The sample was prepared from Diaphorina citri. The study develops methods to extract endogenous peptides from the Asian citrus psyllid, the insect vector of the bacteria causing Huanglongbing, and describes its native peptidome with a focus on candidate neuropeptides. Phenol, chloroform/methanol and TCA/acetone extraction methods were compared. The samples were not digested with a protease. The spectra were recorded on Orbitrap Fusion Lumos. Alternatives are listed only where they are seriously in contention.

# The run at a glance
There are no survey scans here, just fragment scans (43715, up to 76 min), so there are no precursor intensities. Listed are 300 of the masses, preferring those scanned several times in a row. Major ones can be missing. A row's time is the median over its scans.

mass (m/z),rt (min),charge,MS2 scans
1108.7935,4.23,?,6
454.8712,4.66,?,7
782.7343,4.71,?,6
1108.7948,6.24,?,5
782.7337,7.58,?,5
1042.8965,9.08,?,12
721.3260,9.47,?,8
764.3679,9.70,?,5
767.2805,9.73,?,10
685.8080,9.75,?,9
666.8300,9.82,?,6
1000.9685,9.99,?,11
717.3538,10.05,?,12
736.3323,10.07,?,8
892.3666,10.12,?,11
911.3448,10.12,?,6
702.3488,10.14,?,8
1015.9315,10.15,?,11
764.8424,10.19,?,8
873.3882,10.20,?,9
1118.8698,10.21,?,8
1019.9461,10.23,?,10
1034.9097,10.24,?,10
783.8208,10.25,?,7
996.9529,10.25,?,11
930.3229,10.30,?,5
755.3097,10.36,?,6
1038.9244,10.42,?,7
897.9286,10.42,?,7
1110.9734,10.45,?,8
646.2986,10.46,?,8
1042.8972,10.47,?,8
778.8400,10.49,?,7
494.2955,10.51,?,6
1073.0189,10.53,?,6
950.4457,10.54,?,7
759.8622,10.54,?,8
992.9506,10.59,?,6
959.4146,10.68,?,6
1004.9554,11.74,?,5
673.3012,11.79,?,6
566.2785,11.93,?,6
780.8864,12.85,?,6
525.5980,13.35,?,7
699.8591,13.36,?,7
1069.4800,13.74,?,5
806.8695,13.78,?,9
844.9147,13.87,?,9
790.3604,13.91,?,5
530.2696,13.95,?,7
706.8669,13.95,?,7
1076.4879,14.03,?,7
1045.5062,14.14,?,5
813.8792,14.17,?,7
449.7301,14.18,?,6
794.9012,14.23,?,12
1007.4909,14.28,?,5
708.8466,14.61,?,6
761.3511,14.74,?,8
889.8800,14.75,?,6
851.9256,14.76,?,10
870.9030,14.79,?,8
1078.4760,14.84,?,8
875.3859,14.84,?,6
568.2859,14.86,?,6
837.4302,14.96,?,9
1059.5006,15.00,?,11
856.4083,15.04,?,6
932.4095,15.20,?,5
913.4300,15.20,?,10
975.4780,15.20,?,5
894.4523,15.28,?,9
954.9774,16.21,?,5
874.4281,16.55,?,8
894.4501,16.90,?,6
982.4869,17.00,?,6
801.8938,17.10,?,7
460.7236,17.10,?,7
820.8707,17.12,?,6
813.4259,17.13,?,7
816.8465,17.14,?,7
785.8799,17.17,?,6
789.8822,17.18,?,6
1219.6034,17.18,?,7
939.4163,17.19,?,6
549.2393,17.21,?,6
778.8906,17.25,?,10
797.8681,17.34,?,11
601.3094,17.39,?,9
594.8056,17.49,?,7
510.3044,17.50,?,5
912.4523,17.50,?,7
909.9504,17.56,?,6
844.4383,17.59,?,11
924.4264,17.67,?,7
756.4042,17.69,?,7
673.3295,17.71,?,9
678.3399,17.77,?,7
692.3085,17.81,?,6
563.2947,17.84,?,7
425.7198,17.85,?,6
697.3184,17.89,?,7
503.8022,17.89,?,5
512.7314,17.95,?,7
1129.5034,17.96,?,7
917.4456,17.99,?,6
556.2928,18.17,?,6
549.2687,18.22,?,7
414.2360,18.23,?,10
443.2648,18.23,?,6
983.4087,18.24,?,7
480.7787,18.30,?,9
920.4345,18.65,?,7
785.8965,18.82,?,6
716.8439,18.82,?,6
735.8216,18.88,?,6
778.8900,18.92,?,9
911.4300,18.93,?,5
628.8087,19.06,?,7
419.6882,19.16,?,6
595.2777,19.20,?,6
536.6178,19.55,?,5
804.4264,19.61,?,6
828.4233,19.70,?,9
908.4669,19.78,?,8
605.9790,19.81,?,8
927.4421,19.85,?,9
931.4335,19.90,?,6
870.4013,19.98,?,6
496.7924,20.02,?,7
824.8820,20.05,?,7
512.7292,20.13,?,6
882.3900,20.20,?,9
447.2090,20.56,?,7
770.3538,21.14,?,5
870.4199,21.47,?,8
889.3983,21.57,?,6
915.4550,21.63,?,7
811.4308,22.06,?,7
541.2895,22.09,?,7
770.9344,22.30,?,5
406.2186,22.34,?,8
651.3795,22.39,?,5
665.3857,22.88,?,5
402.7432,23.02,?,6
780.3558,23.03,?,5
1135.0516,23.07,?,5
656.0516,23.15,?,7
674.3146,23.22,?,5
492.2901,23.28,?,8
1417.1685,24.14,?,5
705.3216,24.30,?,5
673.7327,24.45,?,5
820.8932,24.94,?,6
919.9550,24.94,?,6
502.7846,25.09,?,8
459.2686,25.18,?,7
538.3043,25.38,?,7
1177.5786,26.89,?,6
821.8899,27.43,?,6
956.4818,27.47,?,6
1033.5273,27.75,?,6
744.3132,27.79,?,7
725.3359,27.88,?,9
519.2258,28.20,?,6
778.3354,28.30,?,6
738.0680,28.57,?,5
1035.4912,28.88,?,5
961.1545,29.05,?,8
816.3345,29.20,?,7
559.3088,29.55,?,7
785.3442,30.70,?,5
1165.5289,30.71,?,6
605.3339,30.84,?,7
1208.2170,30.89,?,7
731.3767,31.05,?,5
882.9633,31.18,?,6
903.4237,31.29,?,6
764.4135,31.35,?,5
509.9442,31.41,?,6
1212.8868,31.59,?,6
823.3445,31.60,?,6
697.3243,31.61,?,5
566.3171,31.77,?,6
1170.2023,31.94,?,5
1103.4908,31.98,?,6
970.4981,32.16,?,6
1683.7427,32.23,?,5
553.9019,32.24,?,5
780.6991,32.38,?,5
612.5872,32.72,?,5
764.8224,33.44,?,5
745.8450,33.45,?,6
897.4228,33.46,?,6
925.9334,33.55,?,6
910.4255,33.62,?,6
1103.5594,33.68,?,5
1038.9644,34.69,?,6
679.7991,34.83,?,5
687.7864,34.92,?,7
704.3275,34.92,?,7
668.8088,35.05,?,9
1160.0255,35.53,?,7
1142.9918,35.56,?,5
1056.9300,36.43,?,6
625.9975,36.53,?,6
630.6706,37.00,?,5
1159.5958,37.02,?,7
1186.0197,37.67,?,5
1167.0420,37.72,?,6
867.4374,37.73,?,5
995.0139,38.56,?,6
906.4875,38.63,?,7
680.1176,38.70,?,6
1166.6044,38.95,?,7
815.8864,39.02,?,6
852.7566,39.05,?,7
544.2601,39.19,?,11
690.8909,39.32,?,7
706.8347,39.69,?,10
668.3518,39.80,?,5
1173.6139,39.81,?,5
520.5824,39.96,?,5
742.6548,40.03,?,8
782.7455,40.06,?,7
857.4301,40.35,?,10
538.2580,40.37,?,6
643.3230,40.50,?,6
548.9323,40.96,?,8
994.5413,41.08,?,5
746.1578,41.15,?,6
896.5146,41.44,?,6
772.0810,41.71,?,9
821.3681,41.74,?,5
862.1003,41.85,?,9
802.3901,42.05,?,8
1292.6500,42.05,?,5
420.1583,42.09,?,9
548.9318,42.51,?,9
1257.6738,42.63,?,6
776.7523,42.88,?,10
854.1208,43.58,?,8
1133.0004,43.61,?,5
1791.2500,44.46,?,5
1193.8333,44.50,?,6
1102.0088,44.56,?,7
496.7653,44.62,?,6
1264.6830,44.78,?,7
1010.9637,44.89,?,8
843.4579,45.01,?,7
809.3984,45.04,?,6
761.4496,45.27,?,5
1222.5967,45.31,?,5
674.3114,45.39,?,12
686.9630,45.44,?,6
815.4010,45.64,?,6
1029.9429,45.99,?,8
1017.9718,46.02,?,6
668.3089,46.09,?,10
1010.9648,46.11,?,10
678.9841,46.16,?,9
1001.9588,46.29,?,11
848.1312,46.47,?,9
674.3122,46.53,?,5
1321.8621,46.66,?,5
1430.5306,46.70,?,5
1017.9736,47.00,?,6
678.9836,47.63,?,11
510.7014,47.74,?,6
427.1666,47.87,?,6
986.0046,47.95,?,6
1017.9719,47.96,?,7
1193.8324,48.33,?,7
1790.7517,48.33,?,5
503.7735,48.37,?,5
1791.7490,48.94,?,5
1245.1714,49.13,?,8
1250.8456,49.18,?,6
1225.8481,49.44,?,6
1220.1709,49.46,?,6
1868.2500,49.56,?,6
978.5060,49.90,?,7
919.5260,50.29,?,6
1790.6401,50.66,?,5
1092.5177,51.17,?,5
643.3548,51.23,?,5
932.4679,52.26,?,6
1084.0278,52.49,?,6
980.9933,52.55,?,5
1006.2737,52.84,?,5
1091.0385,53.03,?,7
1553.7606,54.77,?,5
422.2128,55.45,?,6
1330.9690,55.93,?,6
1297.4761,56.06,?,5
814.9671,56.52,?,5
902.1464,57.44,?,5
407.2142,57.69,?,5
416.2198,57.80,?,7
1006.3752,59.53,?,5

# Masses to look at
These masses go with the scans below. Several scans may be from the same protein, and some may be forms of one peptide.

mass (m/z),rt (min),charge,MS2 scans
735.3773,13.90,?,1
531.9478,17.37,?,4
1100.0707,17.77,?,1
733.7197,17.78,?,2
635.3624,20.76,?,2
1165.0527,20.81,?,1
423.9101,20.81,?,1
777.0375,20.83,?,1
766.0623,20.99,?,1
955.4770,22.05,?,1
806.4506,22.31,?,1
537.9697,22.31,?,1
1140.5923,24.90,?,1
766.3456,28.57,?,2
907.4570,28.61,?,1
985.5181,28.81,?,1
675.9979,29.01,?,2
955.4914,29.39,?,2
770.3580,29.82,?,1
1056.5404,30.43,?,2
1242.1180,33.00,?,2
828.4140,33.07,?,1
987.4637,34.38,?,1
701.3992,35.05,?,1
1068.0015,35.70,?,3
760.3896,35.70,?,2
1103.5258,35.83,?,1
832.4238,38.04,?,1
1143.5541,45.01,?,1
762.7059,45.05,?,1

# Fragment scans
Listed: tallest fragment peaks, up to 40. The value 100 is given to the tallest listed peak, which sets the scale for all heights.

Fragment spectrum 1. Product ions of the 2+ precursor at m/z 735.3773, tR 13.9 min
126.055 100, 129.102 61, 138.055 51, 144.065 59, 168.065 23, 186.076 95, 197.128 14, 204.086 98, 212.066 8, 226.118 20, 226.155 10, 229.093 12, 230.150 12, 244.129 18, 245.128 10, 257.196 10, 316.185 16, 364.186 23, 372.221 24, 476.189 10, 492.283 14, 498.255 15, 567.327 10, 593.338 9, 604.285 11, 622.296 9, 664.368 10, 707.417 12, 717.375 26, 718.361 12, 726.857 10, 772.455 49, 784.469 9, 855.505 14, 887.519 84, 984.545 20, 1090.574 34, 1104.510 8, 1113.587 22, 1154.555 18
Candidate: NNQEEASRPKPVT, probability 90%
From: Uncharacterized protein LOC103510161 (LOC103510161, A0A1S3D2S5)
Explained peaks: 316.185 is y3, 784.469 is y7, 855.505 is y8, 984.545 is y9, 1113.587 is y10, 229.093 is b2, 1154.555 is b10, 212.066 is b2-NH3, 726.857 is p-NH3++

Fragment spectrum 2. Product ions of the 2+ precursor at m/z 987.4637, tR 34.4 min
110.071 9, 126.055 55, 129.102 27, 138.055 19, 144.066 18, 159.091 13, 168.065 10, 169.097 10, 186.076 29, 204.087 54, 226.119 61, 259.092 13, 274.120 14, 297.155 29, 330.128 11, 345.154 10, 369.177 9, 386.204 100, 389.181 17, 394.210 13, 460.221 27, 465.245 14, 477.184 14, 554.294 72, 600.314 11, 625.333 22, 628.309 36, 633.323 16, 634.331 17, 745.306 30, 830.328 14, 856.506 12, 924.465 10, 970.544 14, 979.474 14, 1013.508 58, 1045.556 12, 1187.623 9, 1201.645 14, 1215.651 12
Candidate: SWAEESASIPQYAPAPQAA, probability 90%
From: Small ribosomal subunit protein uS2 (Q0PXX8)
Explained peaks: 386.204 is y4, 554.294 is y6, 625.333 is y7, 1013.508 is y10, 274.120 is b2, 345.154 is b3, 369.177 is y4-NH3, 830.328 is b8-H2O, 297.155 is internal-APQ, 330.128 is internal-AEE, 389.181 is internal-PQY, 394.210 is internal-PAPQ, 460.221 is internal-PQYA, 465.245 is internal-PAPQA, 628.309 is internal-PQYAPA, 159.091 is W immonium

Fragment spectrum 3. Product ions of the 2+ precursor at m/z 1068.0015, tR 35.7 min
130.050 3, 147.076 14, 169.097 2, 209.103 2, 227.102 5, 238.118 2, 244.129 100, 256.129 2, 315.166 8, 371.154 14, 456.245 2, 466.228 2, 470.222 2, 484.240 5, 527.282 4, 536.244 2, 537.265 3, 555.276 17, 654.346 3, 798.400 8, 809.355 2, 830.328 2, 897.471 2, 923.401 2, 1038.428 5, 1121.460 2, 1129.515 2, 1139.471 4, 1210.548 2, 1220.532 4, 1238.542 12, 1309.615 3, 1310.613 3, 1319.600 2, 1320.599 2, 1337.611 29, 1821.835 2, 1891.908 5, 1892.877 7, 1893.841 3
Candidate: HAPTESWNDTVVPSADLAPQ, probability 99%
From: Small ribosomal subunit protein uS2 (Q0PXX8)
Explained peaks: 147.076 is y1, 244.129 is y2, 315.166 is y3, 798.400 is y8, 897.471 is y9, 209.103 is b2, 536.244 is b5, 809.355 is b7, 923.401 is b8, 1038.428 is b9, 1139.471 is b10, 1238.542 is b11, 1337.611 is b12, 130.050 is y1-NH3, 227.102 is y2-NH3, 1309.615 is y13-NH3, 1121.460 is b10-H2O, 1220.532 is b11-H2O, 1319.600 is b12-H2O, 1210.548 is a11, 169.097 is internal-AP, 238.118 is internal-PSA-H2O, 256.129 is internal-PSA, 371.154 is internal-PSAD, 484.240 is internal-PSADL, 555.276 is internal-PSADLA, 1310.613 is y13-NH3 13C, 1320.599 is b12-H2O 13C

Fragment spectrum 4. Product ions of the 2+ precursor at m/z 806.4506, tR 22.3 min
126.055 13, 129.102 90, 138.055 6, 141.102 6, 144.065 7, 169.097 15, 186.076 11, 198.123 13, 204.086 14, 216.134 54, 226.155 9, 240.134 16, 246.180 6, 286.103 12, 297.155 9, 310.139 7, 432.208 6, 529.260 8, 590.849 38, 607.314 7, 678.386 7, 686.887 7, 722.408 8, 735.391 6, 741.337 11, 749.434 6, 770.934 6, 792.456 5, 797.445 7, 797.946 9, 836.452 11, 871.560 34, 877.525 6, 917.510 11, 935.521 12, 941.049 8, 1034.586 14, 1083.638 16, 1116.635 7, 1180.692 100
Candidate: DTSKPPDPTVTKVVK, probability 90%
From: non-specific serine/threonine protein kinase (LOC103522428, A0A3Q0JBI3)
Explained peaks: 246.180 is y2, 871.560 is y8, 1083.638 is y10, 1180.692 is y11, 590.849 is y11++, 432.208 is b4, 529.260 is b5, 741.337 is b7, 129.102 is y1-H2O, 286.103 is b3-H2O, 797.445 is p-H2O++, 310.139 is internal-PPD, 797.946 is p-H2O++ 13C

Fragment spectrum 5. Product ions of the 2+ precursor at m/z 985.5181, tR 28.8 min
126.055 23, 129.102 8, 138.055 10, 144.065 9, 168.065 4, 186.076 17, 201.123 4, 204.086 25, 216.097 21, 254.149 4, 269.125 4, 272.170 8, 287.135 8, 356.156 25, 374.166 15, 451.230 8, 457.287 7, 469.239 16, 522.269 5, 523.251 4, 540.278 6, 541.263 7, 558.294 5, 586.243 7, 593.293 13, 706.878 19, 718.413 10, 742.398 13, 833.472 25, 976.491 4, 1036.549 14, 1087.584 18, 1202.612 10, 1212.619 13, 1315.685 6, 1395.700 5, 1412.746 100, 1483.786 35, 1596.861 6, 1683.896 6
Candidate: NTASIAPLDTNTSNIGKPR, probability 99%
From: non-specific serine/threonine protein kinase (LOC103522428, A0A3Q0JBI3)
Explained peaks: 272.170 is y2, 457.287 is y4, 1087.584 is y10, 1202.612 is y11, 1315.685 is y12, 1412.746 is y13, 706.878 is y13++, 1483.786 is y14, 742.398 is y14++, 1596.861 is y15, 1683.896 is y16, 216.097 is b2, 287.135 is b3, 374.166 is b4, 593.293 is y11-NH3++, 269.125 is b3-H2O, 356.156 is b4-H2O, 469.239 is b5-H2O, 540.278 is b6-H2O, 541.263 is b6-NH3, 201.123 is internal-SI

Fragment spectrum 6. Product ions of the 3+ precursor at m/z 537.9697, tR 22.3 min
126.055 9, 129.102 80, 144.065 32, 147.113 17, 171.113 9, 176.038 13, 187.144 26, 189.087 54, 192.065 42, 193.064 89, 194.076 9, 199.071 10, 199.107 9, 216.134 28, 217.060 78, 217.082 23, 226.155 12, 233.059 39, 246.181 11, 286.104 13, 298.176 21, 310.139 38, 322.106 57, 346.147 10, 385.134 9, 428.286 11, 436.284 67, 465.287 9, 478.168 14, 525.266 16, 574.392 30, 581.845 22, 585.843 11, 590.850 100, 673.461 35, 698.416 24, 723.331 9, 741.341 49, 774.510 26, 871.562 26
The same neutral mass as scan 4, in a different charge state and at about the same time. Shared peaks include scan 4's b7, y2, y8 and y11++.
Candidate: DTSKPPDPTVTKVVK, probability 99%
From: non-specific serine/threonine protein kinase (LOC103522428, A0A3Q0JBI3)
Explained peaks: 147.113 is y1, 246.181 is y2, 574.392 is y5, 673.461 is y6, 774.510 is y7, 871.562 is y8, 436.284 is y8++, 590.850 is y11++, 698.416 is y13++, 217.082 is b2, 741.341 is b7, 129.102 is y1-H2O, 581.845 is y11-H2O++, 199.071 is b2-H2O, 286.104 is b3-H2O, 723.331 is b7-H2O, 189.087 is a2, 171.113 is internal-PT-CO, 199.107 is internal-PT, 216.134 is internal-SK, 226.155 is internal-KP, 298.176 is internal-PTV, 310.139 is internal-PPD, 428.286 is internal-VTKV

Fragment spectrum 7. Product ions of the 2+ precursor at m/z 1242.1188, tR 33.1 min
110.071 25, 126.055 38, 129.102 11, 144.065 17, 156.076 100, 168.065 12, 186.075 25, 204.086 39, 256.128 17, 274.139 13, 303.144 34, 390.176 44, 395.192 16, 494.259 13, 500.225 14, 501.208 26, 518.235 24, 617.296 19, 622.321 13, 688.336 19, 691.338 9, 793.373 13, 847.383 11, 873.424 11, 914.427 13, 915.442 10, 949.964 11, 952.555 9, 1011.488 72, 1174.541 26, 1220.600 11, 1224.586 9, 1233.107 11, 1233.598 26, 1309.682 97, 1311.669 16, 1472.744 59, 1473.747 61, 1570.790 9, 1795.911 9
Candidate: TTAIAGAPIRGNADYPPEAVQSFH, probability 90%
From: Death-associated protein 1 (LOC103518836, A0A1S3DJB6)
Explained peaks: 156.076 is y1, 303.144 is y2, 390.176 is y3, 518.235 is y4, 617.296 is y5, 688.336 is y6, 914.427 is y8, 1011.488 is y9, 1174.541 is y10, 274.139 is b3, 952.555 is b10, 1309.682 is b14, 1472.744 is b15, 1795.911 is b18, 500.225 is y4-H2O, 501.208 is y4-NH3, 256.128 is b3-H2O, 1233.107 is p-H2O++, 1233.598 is p-NH3++, 395.192 is internal-PPEA, 494.259 is internal-PPEAV, 622.321 is internal-PPEAVQ, 110.071 is H immonium, 1473.747 is b15 13C

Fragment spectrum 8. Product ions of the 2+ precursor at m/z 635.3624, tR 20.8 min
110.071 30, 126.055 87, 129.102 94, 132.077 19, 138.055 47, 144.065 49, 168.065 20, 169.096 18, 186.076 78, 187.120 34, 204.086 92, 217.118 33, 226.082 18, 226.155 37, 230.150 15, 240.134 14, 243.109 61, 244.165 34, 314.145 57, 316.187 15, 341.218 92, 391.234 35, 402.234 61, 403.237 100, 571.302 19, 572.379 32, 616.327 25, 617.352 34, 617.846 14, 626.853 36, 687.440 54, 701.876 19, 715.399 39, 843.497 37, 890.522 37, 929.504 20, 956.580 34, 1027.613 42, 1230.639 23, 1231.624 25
Candidate: NQALKVSTSPPK, probability 99%
From: Death-associated protein 1 (LOC103518836, A0A1S3DJB6)
Explained peaks: 244.165 is y2, 341.218 is y3, 616.327 is y6, 715.399 is y7, 843.497 is y8, 956.580 is y9, 1027.613 is y10, 243.109 is b2, 314.145 is b3, 929.504 is b9, 129.102 is y1-H2O, 226.155 is y2-H2O, 226.082 is b2-NH3, 626.853 is p-NH3++

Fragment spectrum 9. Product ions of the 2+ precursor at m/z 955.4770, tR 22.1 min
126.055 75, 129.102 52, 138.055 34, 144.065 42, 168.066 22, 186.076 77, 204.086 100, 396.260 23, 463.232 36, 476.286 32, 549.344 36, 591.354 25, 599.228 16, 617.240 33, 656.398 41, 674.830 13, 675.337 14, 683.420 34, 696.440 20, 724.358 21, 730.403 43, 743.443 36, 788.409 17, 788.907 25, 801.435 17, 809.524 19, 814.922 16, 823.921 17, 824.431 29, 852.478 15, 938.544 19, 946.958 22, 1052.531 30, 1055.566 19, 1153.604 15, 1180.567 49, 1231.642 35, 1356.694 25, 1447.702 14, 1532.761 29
Candidate: (+42.01)-SDDKELKGGHAPAVKAGGM, probability 90%
From: Death-associated protein 1 (LOC103518836, A0A1S3DJB6)
Explained peaks: 463.232 is y5, 730.403 is y8, 801.435 is y9, 1052.531 is y12, 617.240 is b5, 1180.567 is b11, 674.830 is b13++, 1447.702 is b14, 724.358 is b14++, 788.409 is b15++, 823.921 is b16++, 824.431 is y17-H2O++, 599.228 is b5-H2O, 814.922 is b16-H2O++, 946.958 is p-NH3++, 396.260 is internal-PAVK, 675.337 is b13++ 13C, 788.907 is b15++ 13C

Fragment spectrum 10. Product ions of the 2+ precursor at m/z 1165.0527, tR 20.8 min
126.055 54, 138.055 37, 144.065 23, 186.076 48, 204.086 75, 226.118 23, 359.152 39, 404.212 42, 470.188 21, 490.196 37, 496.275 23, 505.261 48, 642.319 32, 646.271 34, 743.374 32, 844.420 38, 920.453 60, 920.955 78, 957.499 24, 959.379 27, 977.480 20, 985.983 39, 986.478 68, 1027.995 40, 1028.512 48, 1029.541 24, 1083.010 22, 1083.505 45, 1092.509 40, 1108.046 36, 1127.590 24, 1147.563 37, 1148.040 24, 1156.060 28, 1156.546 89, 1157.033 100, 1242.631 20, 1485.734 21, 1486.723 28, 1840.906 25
Candidate: DKDMPQEDKDVALTTHTKEQ, probability 99%
From: Acyl-CoA Delta(11) desaturase isoform X1 (LOC103514600, A0A1S4EHT5)
Explained peaks: 404.212 is y3, 505.261 is y4, 642.319 is y5, 743.374 is y6, 844.420 is y7, 957.499 is y8, 1127.590 is y10, 1242.631 is y11, 1485.734 is y13, 920.453 is y16++, 985.983 is y17++, 359.152 is b3, 490.196 is b4, 959.379 is b8, 977.480 is y17-NH3++, 226.118 is b2-H2O, 1083.010 is b19-H2O++, 1083.505 is b19-NH3++, 1156.060 is p-H2O++, 1156.546 is p-NH3++, 470.188 is internal-PQED, 920.955 is y16++ 13C, 986.478 is y17++ 13C

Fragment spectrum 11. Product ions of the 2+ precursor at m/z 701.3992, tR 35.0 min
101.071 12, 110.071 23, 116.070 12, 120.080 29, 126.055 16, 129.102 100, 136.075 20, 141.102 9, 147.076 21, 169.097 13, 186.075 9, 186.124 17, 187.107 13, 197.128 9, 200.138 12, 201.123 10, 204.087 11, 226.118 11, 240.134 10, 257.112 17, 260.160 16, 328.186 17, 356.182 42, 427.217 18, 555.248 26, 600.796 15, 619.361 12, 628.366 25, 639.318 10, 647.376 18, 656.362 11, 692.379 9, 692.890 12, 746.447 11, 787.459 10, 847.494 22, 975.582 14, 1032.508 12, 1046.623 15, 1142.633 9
Candidate: (+42.01)-VDVAKTVTTGKLQ, probability 99%
From: Conserved oligomeric Golgi complex subunit 3 (LOC103517909, A0A1S3DHN3)
Explained peaks: 147.076 is y1, 260.160 is y2, 647.376 is y6, 746.447 is y7, 847.494 is y8, 975.582 is y9, 1046.623 is y10, 257.112 is b2, 356.182 is b3, 427.217 is b4, 656.362 is b6, 1142.633 is b11, 628.366 is b12++, 619.361 is b12-H2O++, 328.186 is a3, 692.890 is p-NH3++, 186.124 is internal-GK, 200.138 is internal-AK, 201.123 is internal-TV, 101.071 is Q immonium

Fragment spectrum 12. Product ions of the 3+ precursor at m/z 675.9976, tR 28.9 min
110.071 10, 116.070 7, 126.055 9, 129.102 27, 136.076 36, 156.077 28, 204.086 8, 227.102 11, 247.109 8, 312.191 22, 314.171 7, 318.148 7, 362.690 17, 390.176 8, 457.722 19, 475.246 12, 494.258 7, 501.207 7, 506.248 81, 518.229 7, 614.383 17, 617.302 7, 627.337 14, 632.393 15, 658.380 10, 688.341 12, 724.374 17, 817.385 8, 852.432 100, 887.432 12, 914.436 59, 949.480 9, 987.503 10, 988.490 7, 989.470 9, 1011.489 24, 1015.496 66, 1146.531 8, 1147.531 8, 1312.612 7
Relative to scan 7, the neutral mass is about 457.25 Da lighter. Shared peaks include scan 7's y1, y3, y5, y6, y8 and y9. Shifted by that mass: that scan's b14 to 852.432 (b9 here), b15 to 1015.496 (b10 here).
Candidate: GAPIRGNADYPPEAVQSFH, probability 99%
From: Death-associated protein 1 (LOC103518836, A0A1S3DJB6)
Explained peaks: 156.077 is y1, 390.176 is y3, 617.302 is y5, 688.341 is y6, 817.385 is y7, 914.436 is y8, 457.722 is y8++, 1011.489 is y9, 506.248 is y9++, 852.432 is b9, 1015.496 is b10, 501.207 is y4-NH3, 987.503 is a10, 227.102 is internal-PE, 494.258 is internal-PPEAV, 110.071 is H immonium, 136.076 is Y immonium

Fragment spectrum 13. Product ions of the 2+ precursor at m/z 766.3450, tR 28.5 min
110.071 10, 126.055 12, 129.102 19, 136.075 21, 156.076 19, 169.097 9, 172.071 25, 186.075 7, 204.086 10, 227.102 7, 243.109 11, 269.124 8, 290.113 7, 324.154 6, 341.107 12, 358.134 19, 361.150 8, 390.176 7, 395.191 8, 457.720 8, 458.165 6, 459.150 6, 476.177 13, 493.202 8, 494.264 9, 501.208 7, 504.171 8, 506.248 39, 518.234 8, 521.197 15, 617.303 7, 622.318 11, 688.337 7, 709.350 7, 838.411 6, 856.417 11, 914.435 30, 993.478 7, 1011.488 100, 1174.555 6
Against scan 12, the neutral mass is about 494.30 Da lighter. Recurring here: that scan's y1, y3, y5, y6, y8, y8++, y9 and y9++. Shifted by that mass: scan 12's b9 to 358.134 (b4 here), b10 to 521.197 (b5 here).
Candidate: GNADYPPEAVQSFH, probability 99%
From: Death-associated protein 1 (LOC103518836, A0A1S3DJB6)
Explained peaks: 156.076 is y1, 390.176 is y3, 518.234 is y4, 617.303 is y5, 688.337 is y6, 914.435 is y8, 457.720 is y8++, 1011.488 is y9, 506.248 is y9++, 1174.555 is y10, 172.071 is b2, 243.109 is b3, 358.134 is b4, 521.197 is b5, 501.208 is y4-NH3, 993.478 is y9-H2O, 341.107 is b4-NH3, 504.171 is b5-NH3, 493.202 is a5, 227.102 is internal-PE, 324.154 is internal-PPE, 395.191 is internal-PPEA, 622.318 is internal-PPEAVQ, 110.071 is H immonium, 136.075 is Y immonium

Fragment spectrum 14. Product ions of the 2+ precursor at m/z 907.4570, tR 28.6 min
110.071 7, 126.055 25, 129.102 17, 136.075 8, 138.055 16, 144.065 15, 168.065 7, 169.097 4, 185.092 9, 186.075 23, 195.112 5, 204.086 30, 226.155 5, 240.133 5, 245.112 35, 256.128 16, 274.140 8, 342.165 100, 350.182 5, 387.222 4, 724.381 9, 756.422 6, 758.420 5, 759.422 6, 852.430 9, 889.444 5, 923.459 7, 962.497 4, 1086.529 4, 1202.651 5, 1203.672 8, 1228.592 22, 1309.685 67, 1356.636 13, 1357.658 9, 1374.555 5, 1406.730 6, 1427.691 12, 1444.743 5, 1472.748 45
Compared with scan 7, this peptide measures about 669.32 Da lighter. The peaks in common include that scan's b3, b14 and b15. Shifted by that mass: scan 7's y9 to 342.165 (y3 here).
Candidate: TTAIAGAPIRGNADYPPE, probability 90%
From: Death-associated protein 1 (LOC103518836, A0A1S3DJB6)
Explained peaks: 245.112 is y2, 342.165 is y3, 1228.592 is y11, 1356.636 is y13, 1427.691 is y14, 274.140 is b3, 387.222 is b4, 1309.685 is b14, 1472.748 is b15, 185.092 is b2-H2O, 256.128 is b3-H2O, 1444.743 is a15, 169.097 is internal-AP, 195.112 is internal-PP, 136.075 is Y immonium

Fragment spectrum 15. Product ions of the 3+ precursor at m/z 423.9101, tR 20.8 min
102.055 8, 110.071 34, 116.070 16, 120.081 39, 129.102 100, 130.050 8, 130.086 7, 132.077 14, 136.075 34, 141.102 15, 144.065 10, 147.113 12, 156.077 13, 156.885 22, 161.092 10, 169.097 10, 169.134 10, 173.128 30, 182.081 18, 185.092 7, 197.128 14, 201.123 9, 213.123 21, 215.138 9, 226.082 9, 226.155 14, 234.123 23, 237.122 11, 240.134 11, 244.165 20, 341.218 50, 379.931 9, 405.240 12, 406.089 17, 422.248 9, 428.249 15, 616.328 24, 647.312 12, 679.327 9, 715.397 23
Same neutral mass as scan 8, in a different charge state and at about the same time. Recurring here: that scan's y2, y3, y6 and y7.
Candidate: NQALKVSTSPPK, probability 99%
From: Death-associated protein 1 (LOC103518836, A0A1S3DJB6)
Explained peaks: 147.113 is y1, 244.165 is y2, 341.218 is y3, 428.249 is y4, 616.328 is y6, 715.397 is y7, 422.248 is y8++, 129.102 is y1-H2O, 130.086 is y1-NH3, 226.155 is y2-H2O, 226.082 is b2-NH3

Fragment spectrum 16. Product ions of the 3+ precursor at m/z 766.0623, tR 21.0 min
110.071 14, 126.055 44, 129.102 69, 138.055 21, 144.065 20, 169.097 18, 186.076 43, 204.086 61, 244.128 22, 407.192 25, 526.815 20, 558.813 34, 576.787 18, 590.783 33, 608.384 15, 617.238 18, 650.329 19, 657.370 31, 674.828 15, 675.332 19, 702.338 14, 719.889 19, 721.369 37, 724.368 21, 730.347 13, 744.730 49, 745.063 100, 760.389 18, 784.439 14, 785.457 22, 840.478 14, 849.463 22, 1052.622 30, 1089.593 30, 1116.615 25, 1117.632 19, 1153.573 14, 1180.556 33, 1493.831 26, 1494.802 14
Relative to scan 9, the neutral mass is about 386.23 Da heavier. The peaks in common include scan 9's b5, b11, b13++ and b14++. Shifted by that mass: that scan's y5 to 849.463 (y8 here), y8 to 1116.615 (y11 here).
Candidate: (+42.01)-SDDKELKGGHAPAVKAGGM(+15.99)RIT, probability 90%
From: Death-associated protein 1 (LOC103518836, A0A1S3DJB6)
Explained peaks: 650.329 is y6, 721.369 is y7, 849.463 is y8, 1116.615 is y11, 558.813 is y11++, 719.889 is y15++, 840.478 is y17++, 617.238 is b5, 1180.556 is b11, 590.783 is b11++, 674.828 is b13++, 724.368 is b14++, 657.370 is y7-CH4SO, 1052.622 is y11-CH4SO, 526.815 is y11-CH4SO++, 744.730 is p-CH4SO+++, 760.389 is p-NH3+++, 110.071 is H immonium, 675.332 is b13++ 13C, 745.063 is p-CH4SO+++ 13C

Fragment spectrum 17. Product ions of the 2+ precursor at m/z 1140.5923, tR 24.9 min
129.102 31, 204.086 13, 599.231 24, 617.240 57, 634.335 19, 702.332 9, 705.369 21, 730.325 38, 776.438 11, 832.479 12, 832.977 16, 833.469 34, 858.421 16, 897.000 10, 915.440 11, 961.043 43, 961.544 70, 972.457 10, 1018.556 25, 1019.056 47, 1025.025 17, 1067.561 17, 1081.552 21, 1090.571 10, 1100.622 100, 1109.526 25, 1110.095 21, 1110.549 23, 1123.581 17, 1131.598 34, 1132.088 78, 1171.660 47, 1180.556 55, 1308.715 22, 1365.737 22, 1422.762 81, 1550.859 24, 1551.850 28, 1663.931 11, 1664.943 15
Compared with scan 16, this peptide measures about 16.00 Da lighter. Recurring here: scan 16's b5 and b11. Moved by the same mass, divided by the ion's charge: that scan's y6 to 634.335, y7 to 705.369, y8 to 833.469, y11 to 1100.622, y17++ to 832.479.
Candidate: (+42.01)-SDDKELKGGHAPAVKAGGMRIT, probability 99%
From: Death-associated protein 1 (LOC103518836, A0A1S3DJB6)
Explained peaks: 634.335 is y6, 705.369 is y7, 833.469 is y8, 1100.622 is y11, 1171.660 is y12, 1308.715 is y13, 1365.737 is y14, 1422.762 is y15, 1550.859 is y16, 1663.931 is y17, 832.479 is y17++, 897.000 is y18++, 961.043 is y19++, 1018.556 is y20++, 617.240 is b5, 730.325 is b6, 858.421 is b7, 915.440 is b8, 972.457 is b9, 1109.526 is b10, 1180.556 is b11, 1067.561 is y21-NH3++, 599.231 is b5-H2O, 702.332 is a6, 1131.598 is p-H2O++, 1132.088 is p-NH3++, 832.977 is y17++ 13C, 961.544 is y19++ 13C, 1019.056 is y20++ 13C, 1551.850 is y16 13C, 1664.943 is y17 13C

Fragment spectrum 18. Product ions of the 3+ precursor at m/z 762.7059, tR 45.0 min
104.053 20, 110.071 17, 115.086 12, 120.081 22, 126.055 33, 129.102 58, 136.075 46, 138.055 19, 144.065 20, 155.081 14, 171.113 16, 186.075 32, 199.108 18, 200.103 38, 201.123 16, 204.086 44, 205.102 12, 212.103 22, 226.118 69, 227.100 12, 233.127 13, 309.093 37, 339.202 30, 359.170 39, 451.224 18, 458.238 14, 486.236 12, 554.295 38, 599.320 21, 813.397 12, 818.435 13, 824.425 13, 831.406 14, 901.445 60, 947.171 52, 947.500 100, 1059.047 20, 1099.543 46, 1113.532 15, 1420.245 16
Candidate: MTPYPQLPQMPTPSYPFYK, probability 60%
From: Vacuolar protein sorting-associated protein 37C isoform X1 (LOC103507756, A0A1S3CYP5), if the peptide is right
Explained peaks: 554.295 is y4, 901.445 is y7, 451.224 is y7++, 1099.543 is y9, 831.406 is b7, 129.102 is y1-H2O, 813.397 is b7-H2O, 205.102 is a2, 339.202 is internal-PQL, 486.236 is internal-PYPQ, 599.320 is internal-PYPQL, 104.053 is M immonium, 120.081 is F immonium, 136.075 is Y immonium

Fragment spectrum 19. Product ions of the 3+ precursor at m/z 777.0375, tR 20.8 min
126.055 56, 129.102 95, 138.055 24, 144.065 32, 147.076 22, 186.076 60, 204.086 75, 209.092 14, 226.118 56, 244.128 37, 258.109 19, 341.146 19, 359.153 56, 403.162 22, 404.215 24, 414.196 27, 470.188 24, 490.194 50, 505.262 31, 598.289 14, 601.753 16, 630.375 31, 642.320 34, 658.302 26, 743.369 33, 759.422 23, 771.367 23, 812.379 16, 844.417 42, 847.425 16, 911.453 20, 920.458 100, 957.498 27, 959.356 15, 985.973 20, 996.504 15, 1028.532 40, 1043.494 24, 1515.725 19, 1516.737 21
Same neutral mass as scan 10, at another charge and at about the same time. Shared peaks include scan 10's y3, y4, y5, y6, y7, y8, y16++ and y17++.
Candidate: DKDMPQEDKDVALTTHTKEQ, probability 99%
From: Acyl-CoA Delta(11) desaturase isoform X1 (LOC103514600, A0A1S4EHT5)
Explained peaks: 147.076 is y1, 404.215 is y3, 505.262 is y4, 642.320 is y5, 743.369 is y6, 844.417 is y7, 957.498 is y8, 1028.532 is y9, 920.458 is y16++, 985.973 is y17++, 1043.494 is y18++, 244.128 is b2, 359.153 is b3, 490.194 is b4, 601.753 is b10++, 258.109 is y2-H2O, 414.196 is y7-NH3++, 911.453 is y16-H2O++, 226.118 is b2-H2O, 341.146 is b3-H2O, 771.367 is p-NH3+++, 470.188 is internal-PQED

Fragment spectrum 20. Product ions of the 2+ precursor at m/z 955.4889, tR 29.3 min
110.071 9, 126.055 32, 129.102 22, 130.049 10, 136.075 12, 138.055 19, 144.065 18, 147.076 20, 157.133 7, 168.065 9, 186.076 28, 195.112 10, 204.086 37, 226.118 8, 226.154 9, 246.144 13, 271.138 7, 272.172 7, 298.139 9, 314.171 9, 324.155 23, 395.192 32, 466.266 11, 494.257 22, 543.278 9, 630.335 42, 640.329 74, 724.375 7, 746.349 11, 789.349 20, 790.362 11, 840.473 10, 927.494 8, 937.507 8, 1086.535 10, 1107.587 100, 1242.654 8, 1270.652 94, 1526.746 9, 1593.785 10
Candidate: AIAGAPIRGNADYPPEAVQ, probability 90%
From: Death-associated protein 1 (LOC103518836, A0A1S3DJB6)
Explained peaks: 147.076 is y1, 246.144 is y2, 543.278 is y5, 640.329 is y6, 1526.746 is y14, 1107.587 is b12, 1270.652 is b13, 1593.785 is b16, 130.049 is y1-NH3, 724.375 is b15-NH3++, 157.133 is a2, 1242.654 is a13, 195.112 is internal-PP, 226.118 is internal-GAP, 298.139 is internal-PEA, 324.155 is internal-PPE, 395.192 is internal-PPEA, 494.257 is internal-PPEAV, 136.075 is Y immonium

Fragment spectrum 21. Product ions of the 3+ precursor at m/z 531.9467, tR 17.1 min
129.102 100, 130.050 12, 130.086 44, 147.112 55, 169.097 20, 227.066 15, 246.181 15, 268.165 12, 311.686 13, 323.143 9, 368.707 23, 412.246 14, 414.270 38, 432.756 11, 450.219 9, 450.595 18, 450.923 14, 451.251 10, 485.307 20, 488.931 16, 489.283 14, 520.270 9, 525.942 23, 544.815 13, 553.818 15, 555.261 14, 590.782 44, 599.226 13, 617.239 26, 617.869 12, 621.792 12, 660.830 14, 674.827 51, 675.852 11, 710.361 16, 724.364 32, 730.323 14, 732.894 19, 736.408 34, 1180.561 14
Against scan 9, this peptide measures about 316.12 Da lighter. Recurring here: that scan's b5, b11, b13++ and b14++. Shifted by that mass: that scan's y5 to 147.112 (y1 here), y9 to 485.307 (y5 here), y12 to 736.408 (y8 here).
Candidate: (+42.01)-SDDKELKGGHAPAVK, probability 99%
From: Death-associated protein 1 (LOC103518836, A0A1S3DJB6)
Explained peaks: 147.112 is y1, 246.181 is y2, 414.270 is y4, 485.307 is y5, 311.686 is y6++, 736.408 is y8, 368.707 is y8++, 432.756 is y9++, 553.818 is y11++, 617.869 is y12++, 412.246 is y12+++, 732.894 is y14++, 488.931 is y14+++, 130.050 is b1, 617.239 is b5, 730.323 is b6, 555.261 is b10++, 1180.561 is b11, 590.782 is b11++, 674.827 is b13++, 724.364 is b14++, 129.102 is y1-H2O, 130.086 is y1-NH3, 544.815 is y11-H2O++, 227.066 is b2-H2O, 599.226 is b5-H2O, 525.942 is p-H2O+++, 169.097 is internal-AP, 268.165 is internal-PAV, 323.143 is internal-GGHA

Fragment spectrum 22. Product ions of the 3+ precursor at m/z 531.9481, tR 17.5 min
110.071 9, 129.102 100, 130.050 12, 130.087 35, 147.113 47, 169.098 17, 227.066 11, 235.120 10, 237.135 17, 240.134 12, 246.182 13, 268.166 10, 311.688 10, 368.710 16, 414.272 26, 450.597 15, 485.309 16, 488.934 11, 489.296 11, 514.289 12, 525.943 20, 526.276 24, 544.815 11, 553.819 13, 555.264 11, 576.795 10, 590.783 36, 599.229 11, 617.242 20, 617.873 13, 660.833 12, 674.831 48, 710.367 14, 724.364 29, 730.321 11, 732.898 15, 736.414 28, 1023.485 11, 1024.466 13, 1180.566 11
The same precursor as scan 21 and at about the same time. The peaks in common include scan 21's y5, y6++, y8, y8++, y11++, y12++, y14++ and y14+++.
Candidate: (+42.01)-SDDKELKGGHAPAVK, probability 99%
From: Death-associated protein 1 (LOC103518836, A0A1S3DJB6)
Explained peaks: 147.113 is y1, 246.182 is y2, 414.272 is y4, 485.309 is y5, 311.688 is y6++, 736.414 is y8, 368.710 is y8++, 489.296 is y10++, 553.819 is y11++, 617.873 is y12++, 732.898 is y14++, 488.934 is y14+++, 130.050 is b1, 617.242 is b5, 730.321 is b6, 555.264 is b10++, 1180.566 is b11, 590.783 is b11++, 674.831 is b13++, 724.364 is b14++, 129.102 is y1-H2O, 130.087 is y1-NH3, 544.815 is y11-H2O++, 227.066 is b2-H2O, 599.229 is b5-H2O, 525.943 is p-H2O+++, 526.276 is p-NH3+++, 169.098 is internal-AP, 240.134 is internal-APA, 268.166 is internal-PAV, 110.071 is H immonium

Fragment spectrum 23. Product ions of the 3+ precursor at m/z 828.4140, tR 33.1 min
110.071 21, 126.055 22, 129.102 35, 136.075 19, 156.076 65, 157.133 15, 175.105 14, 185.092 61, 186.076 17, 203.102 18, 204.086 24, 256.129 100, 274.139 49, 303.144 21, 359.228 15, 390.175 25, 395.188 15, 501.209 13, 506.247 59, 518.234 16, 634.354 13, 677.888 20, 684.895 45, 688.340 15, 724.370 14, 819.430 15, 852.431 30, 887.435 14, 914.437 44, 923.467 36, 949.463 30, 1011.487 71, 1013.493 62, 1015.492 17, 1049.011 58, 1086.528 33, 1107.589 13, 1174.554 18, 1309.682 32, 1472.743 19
The same neutral mass as scan 7, at another charge and at about the same time. Recurring here: that scan's y1, y2, y3, y4, y6, y8, y9 and y10.
Candidate: TTAIAGAPIRGNADYPPEAVQSFH, probability 99%
From: Death-associated protein 1 (LOC103518836, A0A1S3DJB6)
Explained peaks: 156.076 is y1, 303.144 is y2, 390.175 is y3, 518.234 is y4, 688.340 is y6, 914.437 is y8, 1011.487 is y9, 506.247 is y9++, 1174.554 is y10, 949.463 is y17++, 1013.493 is y19++, 1049.011 is y20++, 203.102 is b2, 274.139 is b3, 1309.682 is b14, 1472.743 is b15, 501.209 is y4-NH3, 185.092 is b2-H2O, 256.129 is b3-H2O, 175.105 is a2, 110.071 is H immonium, 136.075 is Y immonium

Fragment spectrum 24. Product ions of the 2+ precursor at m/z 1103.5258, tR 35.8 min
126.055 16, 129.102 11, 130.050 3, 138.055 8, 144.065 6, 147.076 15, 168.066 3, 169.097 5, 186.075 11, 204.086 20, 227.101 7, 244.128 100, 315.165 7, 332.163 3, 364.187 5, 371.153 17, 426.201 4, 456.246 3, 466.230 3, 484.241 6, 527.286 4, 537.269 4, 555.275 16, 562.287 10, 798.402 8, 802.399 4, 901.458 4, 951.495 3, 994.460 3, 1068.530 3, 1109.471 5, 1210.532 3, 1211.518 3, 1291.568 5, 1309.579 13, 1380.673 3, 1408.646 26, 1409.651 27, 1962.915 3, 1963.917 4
Against scan 3, this peptide measures about 71.05 Da heavier. The peaks in common include that scan's y1, y2, y3 and y8. Shifted by that mass: that scan's b9 to 1109.471 (b10 here), b11 to 1309.579 (b12 here), b12 to 1408.646 (b13 here).
Candidate: AHAPTESWNDTVVPSADLAPQ, probability 90%
From: Small ribosomal subunit protein uS2 (Q0PXX8)
Explained peaks: 147.076 is y1, 244.128 is y2, 315.165 is y3, 798.402 is y8, 1109.471 is b10, 1309.579 is b12, 1408.646 is b13, 1962.915 is b19, 130.050 is y1-NH3, 227.101 is y2-NH3, 1291.568 is b12-H2O, 169.097 is internal-AP, 371.153 is internal-PSAD, 484.241 is internal-PSADL, 555.275 is internal-PSADLA, 1409.651 is b13 13C, 1963.917 is b19 13C

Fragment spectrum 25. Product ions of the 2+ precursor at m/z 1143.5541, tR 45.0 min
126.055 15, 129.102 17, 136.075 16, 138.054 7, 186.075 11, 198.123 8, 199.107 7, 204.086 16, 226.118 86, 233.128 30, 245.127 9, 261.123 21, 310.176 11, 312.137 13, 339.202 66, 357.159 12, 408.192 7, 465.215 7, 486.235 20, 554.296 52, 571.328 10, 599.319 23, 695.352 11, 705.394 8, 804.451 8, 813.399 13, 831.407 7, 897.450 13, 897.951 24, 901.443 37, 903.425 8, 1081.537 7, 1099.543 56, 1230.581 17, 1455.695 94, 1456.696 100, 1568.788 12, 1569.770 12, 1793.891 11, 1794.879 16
Candidate: MTPYPQLPQMPTPSYPFYK, probability 99%
From: Vacuolar protein sorting-associated protein 37C isoform X1 (LOC103507756, A0A1S3CYP5)
Explained peaks: 310.176 is y2, 554.296 is y4, 901.443 is y7, 1099.543 is y9, 1230.581 is y10, 1455.695 is y12, 1568.788 is y13, 1793.891 is y15, 897.450 is y15++, 831.407 is b7, 129.102 is y1-H2O, 1081.537 is y9-H2O, 312.137 is b3-H2O, 813.399 is b7-H2O, 198.123 is internal-PQ-CO, 199.107 is internal-TP, 226.118 is internal-PQ, 233.128 is internal-PY-CO, 245.127 is internal-PF, 261.123 is internal-PY, 339.202 is internal-PQL, 357.159 is internal-PQM, 408.192 is internal-YPF, 486.235 is internal-PYPQ, 599.319 is internal-PYPQL, 695.352 is internal-PQLPQM, 136.075 is Y immonium, 897.951 is y15++ 13C, 1456.696 is y12 13C

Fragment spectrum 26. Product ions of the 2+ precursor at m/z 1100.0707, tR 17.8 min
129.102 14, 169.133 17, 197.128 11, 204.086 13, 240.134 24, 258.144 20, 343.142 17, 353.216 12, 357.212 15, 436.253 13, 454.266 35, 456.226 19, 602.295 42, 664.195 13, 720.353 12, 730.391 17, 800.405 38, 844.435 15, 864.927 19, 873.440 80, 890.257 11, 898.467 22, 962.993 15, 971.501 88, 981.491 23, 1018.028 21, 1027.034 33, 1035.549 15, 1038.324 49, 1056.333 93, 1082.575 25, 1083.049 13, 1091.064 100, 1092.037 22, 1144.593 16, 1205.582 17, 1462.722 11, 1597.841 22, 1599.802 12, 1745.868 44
Candidate: EKPVPSVEKSHHNKPNMIQ, probability 99%
From: Death-associated protein 1 (LOC103518836, A0A1S3DJB6)
Explained peaks: 602.295 is y5, 730.391 is y6, 844.435 is y7, 981.491 is y8, 1205.582 is y10, 1462.722 is y12, 1745.868 is y15, 873.440 is y15++, 971.501 is y17++, 1035.549 is y18++, 258.144 is b2, 454.266 is b4, 1597.841 is b14, 1027.034 is b18++, 864.927 is y15-NH3++, 962.993 is y17-NH3++, 240.134 is b2-H2O, 436.253 is b4-H2O, 1018.028 is b18-H2O++, 1091.064 is p-H2O++, 169.133 is internal-PV-CO, 197.128 is internal-PV, 343.142 is internal-PNM, 357.212 is internal-VEK, 456.226 is internal-PNMI

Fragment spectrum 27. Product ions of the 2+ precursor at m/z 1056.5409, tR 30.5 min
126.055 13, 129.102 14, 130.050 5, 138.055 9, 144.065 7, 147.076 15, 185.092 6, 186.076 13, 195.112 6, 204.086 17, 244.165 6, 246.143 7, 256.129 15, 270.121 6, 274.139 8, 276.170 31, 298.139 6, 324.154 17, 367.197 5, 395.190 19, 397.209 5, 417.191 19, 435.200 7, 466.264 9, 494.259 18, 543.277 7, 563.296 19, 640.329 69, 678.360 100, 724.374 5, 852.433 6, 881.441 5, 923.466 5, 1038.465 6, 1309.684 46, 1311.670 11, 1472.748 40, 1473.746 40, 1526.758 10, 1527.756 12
Relative to scan 20, this peptide measures about 202.10 Da heavier. The peaks in common include that scan's y1, y2, y5, y6 and y14. Shifted by that mass: that scan's b12 to 1309.684 (b14 here), b13 to 1472.748 (b15 here).
Candidate: TTAIAGAPIRGNADYPPEAVQ, probability 90%
From: Death-associated protein 1 (LOC103518836, A0A1S3DJB6)
Explained peaks: 147.076 is y1, 246.143 is y2, 543.277 is y5, 640.329 is y6, 1526.758 is y14, 274.139 is b3, 1309.684 is b14, 1472.748 is b15, 130.050 is y1-NH3, 185.092 is b2-H2O, 256.129 is b3-H2O, 298.139 is internal-PEA, 324.154 is internal-PPE, 395.190 is internal-PPEA, 397.209 is internal-PEAV, 494.259 is internal-PPEAV, 1473.746 is b15 13C, 1527.756 is y14 13C

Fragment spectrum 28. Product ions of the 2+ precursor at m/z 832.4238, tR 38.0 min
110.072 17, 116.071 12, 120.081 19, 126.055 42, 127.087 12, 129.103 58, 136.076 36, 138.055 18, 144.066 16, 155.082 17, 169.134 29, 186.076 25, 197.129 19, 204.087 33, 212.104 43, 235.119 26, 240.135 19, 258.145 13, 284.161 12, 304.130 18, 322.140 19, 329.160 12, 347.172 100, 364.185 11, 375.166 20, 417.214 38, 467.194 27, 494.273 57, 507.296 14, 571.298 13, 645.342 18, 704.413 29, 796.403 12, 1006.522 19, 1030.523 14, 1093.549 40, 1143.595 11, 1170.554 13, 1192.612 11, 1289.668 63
Candidate: GPGYPVSGGGMPLPHIQ, probability 90%
From: Vacuolar protein sorting-associated protein 37C isoform X1 (LOC103507756, A0A1S3CYP5)
Explained peaks: 494.273 is y4, 704.413 is y6, 1006.522 is y10, 1093.549 is y11, 1192.612 is y12, 1289.668 is y13, 645.342 is y13++, 155.082 is b2, 212.104 is b3, 375.166 is b4, 571.298 is b6, 1170.554 is b13, 127.087 is a2, 347.172 is a4, 284.161 is internal-PVS, 417.214 is internal-GYPV, 110.072 is H immonium, 136.076 is Y immonium

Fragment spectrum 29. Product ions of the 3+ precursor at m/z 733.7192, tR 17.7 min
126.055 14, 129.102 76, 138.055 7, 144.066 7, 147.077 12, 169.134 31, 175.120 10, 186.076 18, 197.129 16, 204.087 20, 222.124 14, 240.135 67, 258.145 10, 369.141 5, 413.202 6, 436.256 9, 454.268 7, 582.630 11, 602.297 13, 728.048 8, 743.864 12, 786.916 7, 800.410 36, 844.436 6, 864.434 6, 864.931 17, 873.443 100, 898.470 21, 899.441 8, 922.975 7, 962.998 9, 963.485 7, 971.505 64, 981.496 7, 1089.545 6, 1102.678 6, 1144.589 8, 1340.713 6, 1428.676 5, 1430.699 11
The same neutral mass as scan 26, at another charge and at about the same time. Shared peaks include that scan's b2, b4, y5, y7, y8, y15++ and y17++.
Candidate: EKPVPSVEKSHHNKPNMIQ, probability 90%
From: Death-associated protein 1 (LOC103518836, A0A1S3DJB6)
Explained peaks: 147.077 is y1, 602.297 is y5, 844.436 is y7, 981.496 is y8, 873.443 is y15++, 922.975 is y16++, 971.505 is y17++, 258.145 is b2, 454.268 is b4, 864.434 is y15-H2O++, 864.931 is y15-NH3++, 962.998 is y17-NH3++, 240.135 is b2-H2O, 436.256 is b4-H2O, 728.048 is p-NH3+++, 169.134 is internal-PV-CO, 197.129 is internal-PV, 413.202 is internal-PSVE

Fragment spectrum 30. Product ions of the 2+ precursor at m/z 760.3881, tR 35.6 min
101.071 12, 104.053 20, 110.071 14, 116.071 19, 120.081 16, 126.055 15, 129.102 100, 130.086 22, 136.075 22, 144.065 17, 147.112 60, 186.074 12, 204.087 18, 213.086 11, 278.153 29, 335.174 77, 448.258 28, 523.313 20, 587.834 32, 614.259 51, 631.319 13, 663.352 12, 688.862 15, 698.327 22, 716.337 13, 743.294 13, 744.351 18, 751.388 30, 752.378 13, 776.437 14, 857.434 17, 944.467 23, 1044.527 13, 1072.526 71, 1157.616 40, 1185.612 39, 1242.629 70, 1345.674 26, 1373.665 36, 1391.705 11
Candidate: (+42.01)-TSDELRLSQIGMK, probability 90%
From: Filamin-A-like (LOC103518411, A0A1S4EMI2)
Explained peaks: 147.112 is y1, 278.153 is y2, 335.174 is y3, 448.258 is y4, 663.352 is y6, 776.437 is y7, 523.313 is y9++, 587.834 is y10++, 688.862 is y12++, 144.065 is b1, 744.351 is b6, 857.434 is b7, 944.467 is b8, 1072.526 is b9, 1185.612 is b10, 1242.629 is b11, 1373.665 is b12, 129.102 is y1-H2O, 130.086 is y1-NH3, 213.086 is b2-H2O, 116.071 is a1, 1044.527 is a9, 1157.616 is a10, 1345.674 is a12, 751.388 is p-H2O++, 101.071 is Q immonium, 104.053 is M immonium

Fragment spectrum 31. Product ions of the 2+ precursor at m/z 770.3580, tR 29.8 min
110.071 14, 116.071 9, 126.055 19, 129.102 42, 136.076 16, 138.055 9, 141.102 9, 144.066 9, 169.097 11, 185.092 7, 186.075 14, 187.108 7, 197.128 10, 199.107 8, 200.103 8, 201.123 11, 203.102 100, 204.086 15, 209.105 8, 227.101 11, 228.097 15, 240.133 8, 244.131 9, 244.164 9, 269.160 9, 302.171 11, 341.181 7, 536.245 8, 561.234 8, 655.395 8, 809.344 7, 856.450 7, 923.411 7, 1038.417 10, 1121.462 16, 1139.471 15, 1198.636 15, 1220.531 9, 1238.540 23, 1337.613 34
Compared with scan 3, this peptide measures about 595.29 Da lighter. Shared peaks include that scan's b2, b5, b7, b8, b9, b10, b11 and b12.
Candidate: HAPTESWNDTVVPS, probability 99%
From: Small ribosomal subunit protein uS2 (Q0PXX8)
Explained peaks: 203.102 is y2, 302.171 is y3, 209.105 is b2, 536.245 is b5, 809.344 is b7, 923.411 is b8, 1038.417 is b9, 1139.471 is b10, 1238.540 is b11, 1337.613 is b12, 185.092 is y2-H2O, 1121.462 is b10-H2O, 561.234 is b10-H2O++, 1220.531 is b11-H2O, 141.102 is internal-AP-CO, 169.097 is internal-AP, 197.128 is internal-VP, 199.107 is internal-PT, 201.123 is internal-TV, 110.071 is H immonium

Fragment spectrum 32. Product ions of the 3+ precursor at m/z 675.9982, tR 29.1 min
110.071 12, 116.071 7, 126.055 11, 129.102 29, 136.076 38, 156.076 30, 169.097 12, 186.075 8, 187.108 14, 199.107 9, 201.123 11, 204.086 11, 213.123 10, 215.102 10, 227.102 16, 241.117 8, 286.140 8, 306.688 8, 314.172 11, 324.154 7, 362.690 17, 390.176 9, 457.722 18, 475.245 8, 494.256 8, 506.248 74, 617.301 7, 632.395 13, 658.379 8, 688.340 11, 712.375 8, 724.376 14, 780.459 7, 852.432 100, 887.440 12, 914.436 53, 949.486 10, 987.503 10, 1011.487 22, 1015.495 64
Same precursor as scan 12 and at about the same time. The peaks in common include scan 12's y1, y3, y5, y6, y8, y8++, y9 and y9++.
Candidate: GAPIRGNADYPPEAVQSFH, probability 90%
From: Death-associated protein 1 (LOC103518836, A0A1S3DJB6)
Explained peaks: 156.076 is y1, 390.176 is y3, 617.301 is y5, 688.340 is y6, 914.436 is y8, 457.722 is y8++, 1011.487 is y9, 506.248 is y9++, 852.432 is b9, 1015.495 is b10, 987.503 is a10, 169.097 is internal-AP, 199.107 is internal-PE-CO, 227.102 is internal-PE, 324.154 is internal-PPE, 494.256 is internal-PPEAV, 110.071 is H immonium, 136.076 is Y immonium

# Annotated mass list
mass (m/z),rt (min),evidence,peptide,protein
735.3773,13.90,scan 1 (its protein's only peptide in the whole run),NNQEEASRPKPVT,Uncharacterized protein LOC103510161 (A0A1S3D2S5) (rests on one peptide)
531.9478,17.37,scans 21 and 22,(+42.01)-SDDKELKGGHAPAVK,Death-associated protein 1 (A0A1S3DJB6)
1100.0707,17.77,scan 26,EKPVPSVEKSHHNKPNMIQ,Death-associated protein 1 (A0A1S3DJB6)
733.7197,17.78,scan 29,EKPVPSVEKSHHNKPNMIQ,Death-associated protein 1 (A0A1S3DJB6)
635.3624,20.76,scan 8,NQALKVSTSPPK,Death-associated protein 1 (A0A1S3DJB6)
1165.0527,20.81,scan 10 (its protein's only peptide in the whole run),DKDMPQEDKDVALTTHTKEQ,Acyl-CoA Delta(11) desaturase isoform X1 (A0A1S4EHT5) (rests on one peptide)
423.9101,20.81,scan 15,NQALKVSTSPPK,Death-associated protein 1 (A0A1S3DJB6)
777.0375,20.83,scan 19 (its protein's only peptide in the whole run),DKDMPQEDKDVALTTHTKEQ,Acyl-CoA Delta(11) desaturase isoform X1 (A0A1S4EHT5) (rests on one peptide)
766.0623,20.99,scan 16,(+42.01)-SDDKELKGGHAPAVKAGGM(+15.99)RIT,Death-associated protein 1 (A0A1S3DJB6)
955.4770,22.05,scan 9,(+42.01)-SDDKELKGGHAPAVKAGGM,Death-associated protein 1 (A0A1S3DJB6)
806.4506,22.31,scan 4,DTSKPPDPTVTKVVK,non-specific serine/threonine protein kinase (A0A3Q0JBI3)
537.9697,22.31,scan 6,DTSKPPDPTVTKVVK,non-specific serine/threonine protein kinase (A0A3Q0JBI3)
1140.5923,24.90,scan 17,(+42.01)-SDDKELKGGHAPAVKAGGMRIT,Death-associated protein 1 (A0A1S3DJB6)
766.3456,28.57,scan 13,GNADYPPEAVQSFH,Death-associated protein 1 (A0A1S3DJB6)
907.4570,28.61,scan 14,TTAIAGAPIRGNADYPPE,Death-associated protein 1 (A0A1S3DJB6)
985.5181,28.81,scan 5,NTASIAPLDTNTSNIGKPR,non-specific serine/threonine protein kinase (A0A3Q0JBI3)
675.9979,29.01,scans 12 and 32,GAPIRGNADYPPEAVQSFH,Death-associated protein 1 (A0A1S3DJB6)
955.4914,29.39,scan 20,AIAGAPIRGNADYPPEAVQ,Death-associated protein 1 (A0A1S3DJB6)
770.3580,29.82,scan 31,HAPTESWNDTVVPS,Small ribosomal subunit protein uS2 (Q0PXX8)
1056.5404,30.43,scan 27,TTAIAGAPIRGNADYPPEAVQ,Death-associated protein 1 (A0A1S3DJB6)
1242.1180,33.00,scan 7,TTAIAGAPIRGNADYPPEAVQSFH,Death-associated protein 1 (A0A1S3DJB6)
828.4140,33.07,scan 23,TTAIAGAPIRGNADYPPEAVQSFH,Death-associated protein 1 (A0A1S3DJB6)
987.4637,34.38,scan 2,SWAEESASIPQYAPAPQAA,Small ribosomal subunit protein uS2 (Q0PXX8)
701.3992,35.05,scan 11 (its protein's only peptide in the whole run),(+42.01)-VDVAKTVTTGKLQ,Conserved oligomeric Golgi complex subunit 3 (A0A1S3DHN3) (rests on one peptide)
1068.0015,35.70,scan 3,HAPTESWNDTVVPSADLAPQ,Small ribosomal subunit protein uS2 (Q0PXX8)
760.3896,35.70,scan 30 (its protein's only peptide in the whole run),(+42.01)-TSDELRLSQIGMK,Filamin-A-like (A0A1S4EMI2) (rests on one peptide)
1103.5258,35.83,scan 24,AHAPTESWNDTVVPSADLAPQ,Small ribosomal subunit protein uS2 (Q0PXX8)
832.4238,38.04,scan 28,GPGYPVSGGGMPLPHIQ,Vacuolar protein sorting-associated protein 37C isoform X1 (A0A1S3CYP5)
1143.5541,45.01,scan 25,MTPYPQLPQMPTPSYPFYK,Vacuolar protein sorting-associated protein 37C isoform X1 (A0A1S3CYP5)
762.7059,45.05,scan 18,MTPYPQLPQMPTPSYPFYK (uncertain),"Vacuolar protein sorting-associated protein 37C isoform X1 (A0A1S3CYP5), if the peptide is right"

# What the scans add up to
- Scans 2, 3, 24 and 31: 4 peptides of Small ribosomal subunit protein uS2 (Q0PXX8). These scans cover residues 234-273 of its 301 residues.
- Scans 4, 5 and 6: 2 peptides of non-specific serine/threonine protein kinase (LOC103522428, A0A3Q0JBI3). These scans cover residues 372-386 and 1149-1167 of its 1499 residues.
- Scans 7, 8, 9, 12, 13, 14, 15, 16, 17, 20, 21, 22, 23, 26, 27, 29 and 32: 11 peptides of Death-associated protein 1 (LOC103518836, A0A1S3DJB6). These scans cover residues 2-23 and 41-95 of its 99 residues.
- Scans 25 and 28: 2 peptides of Vacuolar protein sorting-associated protein 37C isoform X1 (LOC103507756, A0A1S3CYP5). These scans cover residues 200-235 of its 235 residues. Scan 18 may belong here too.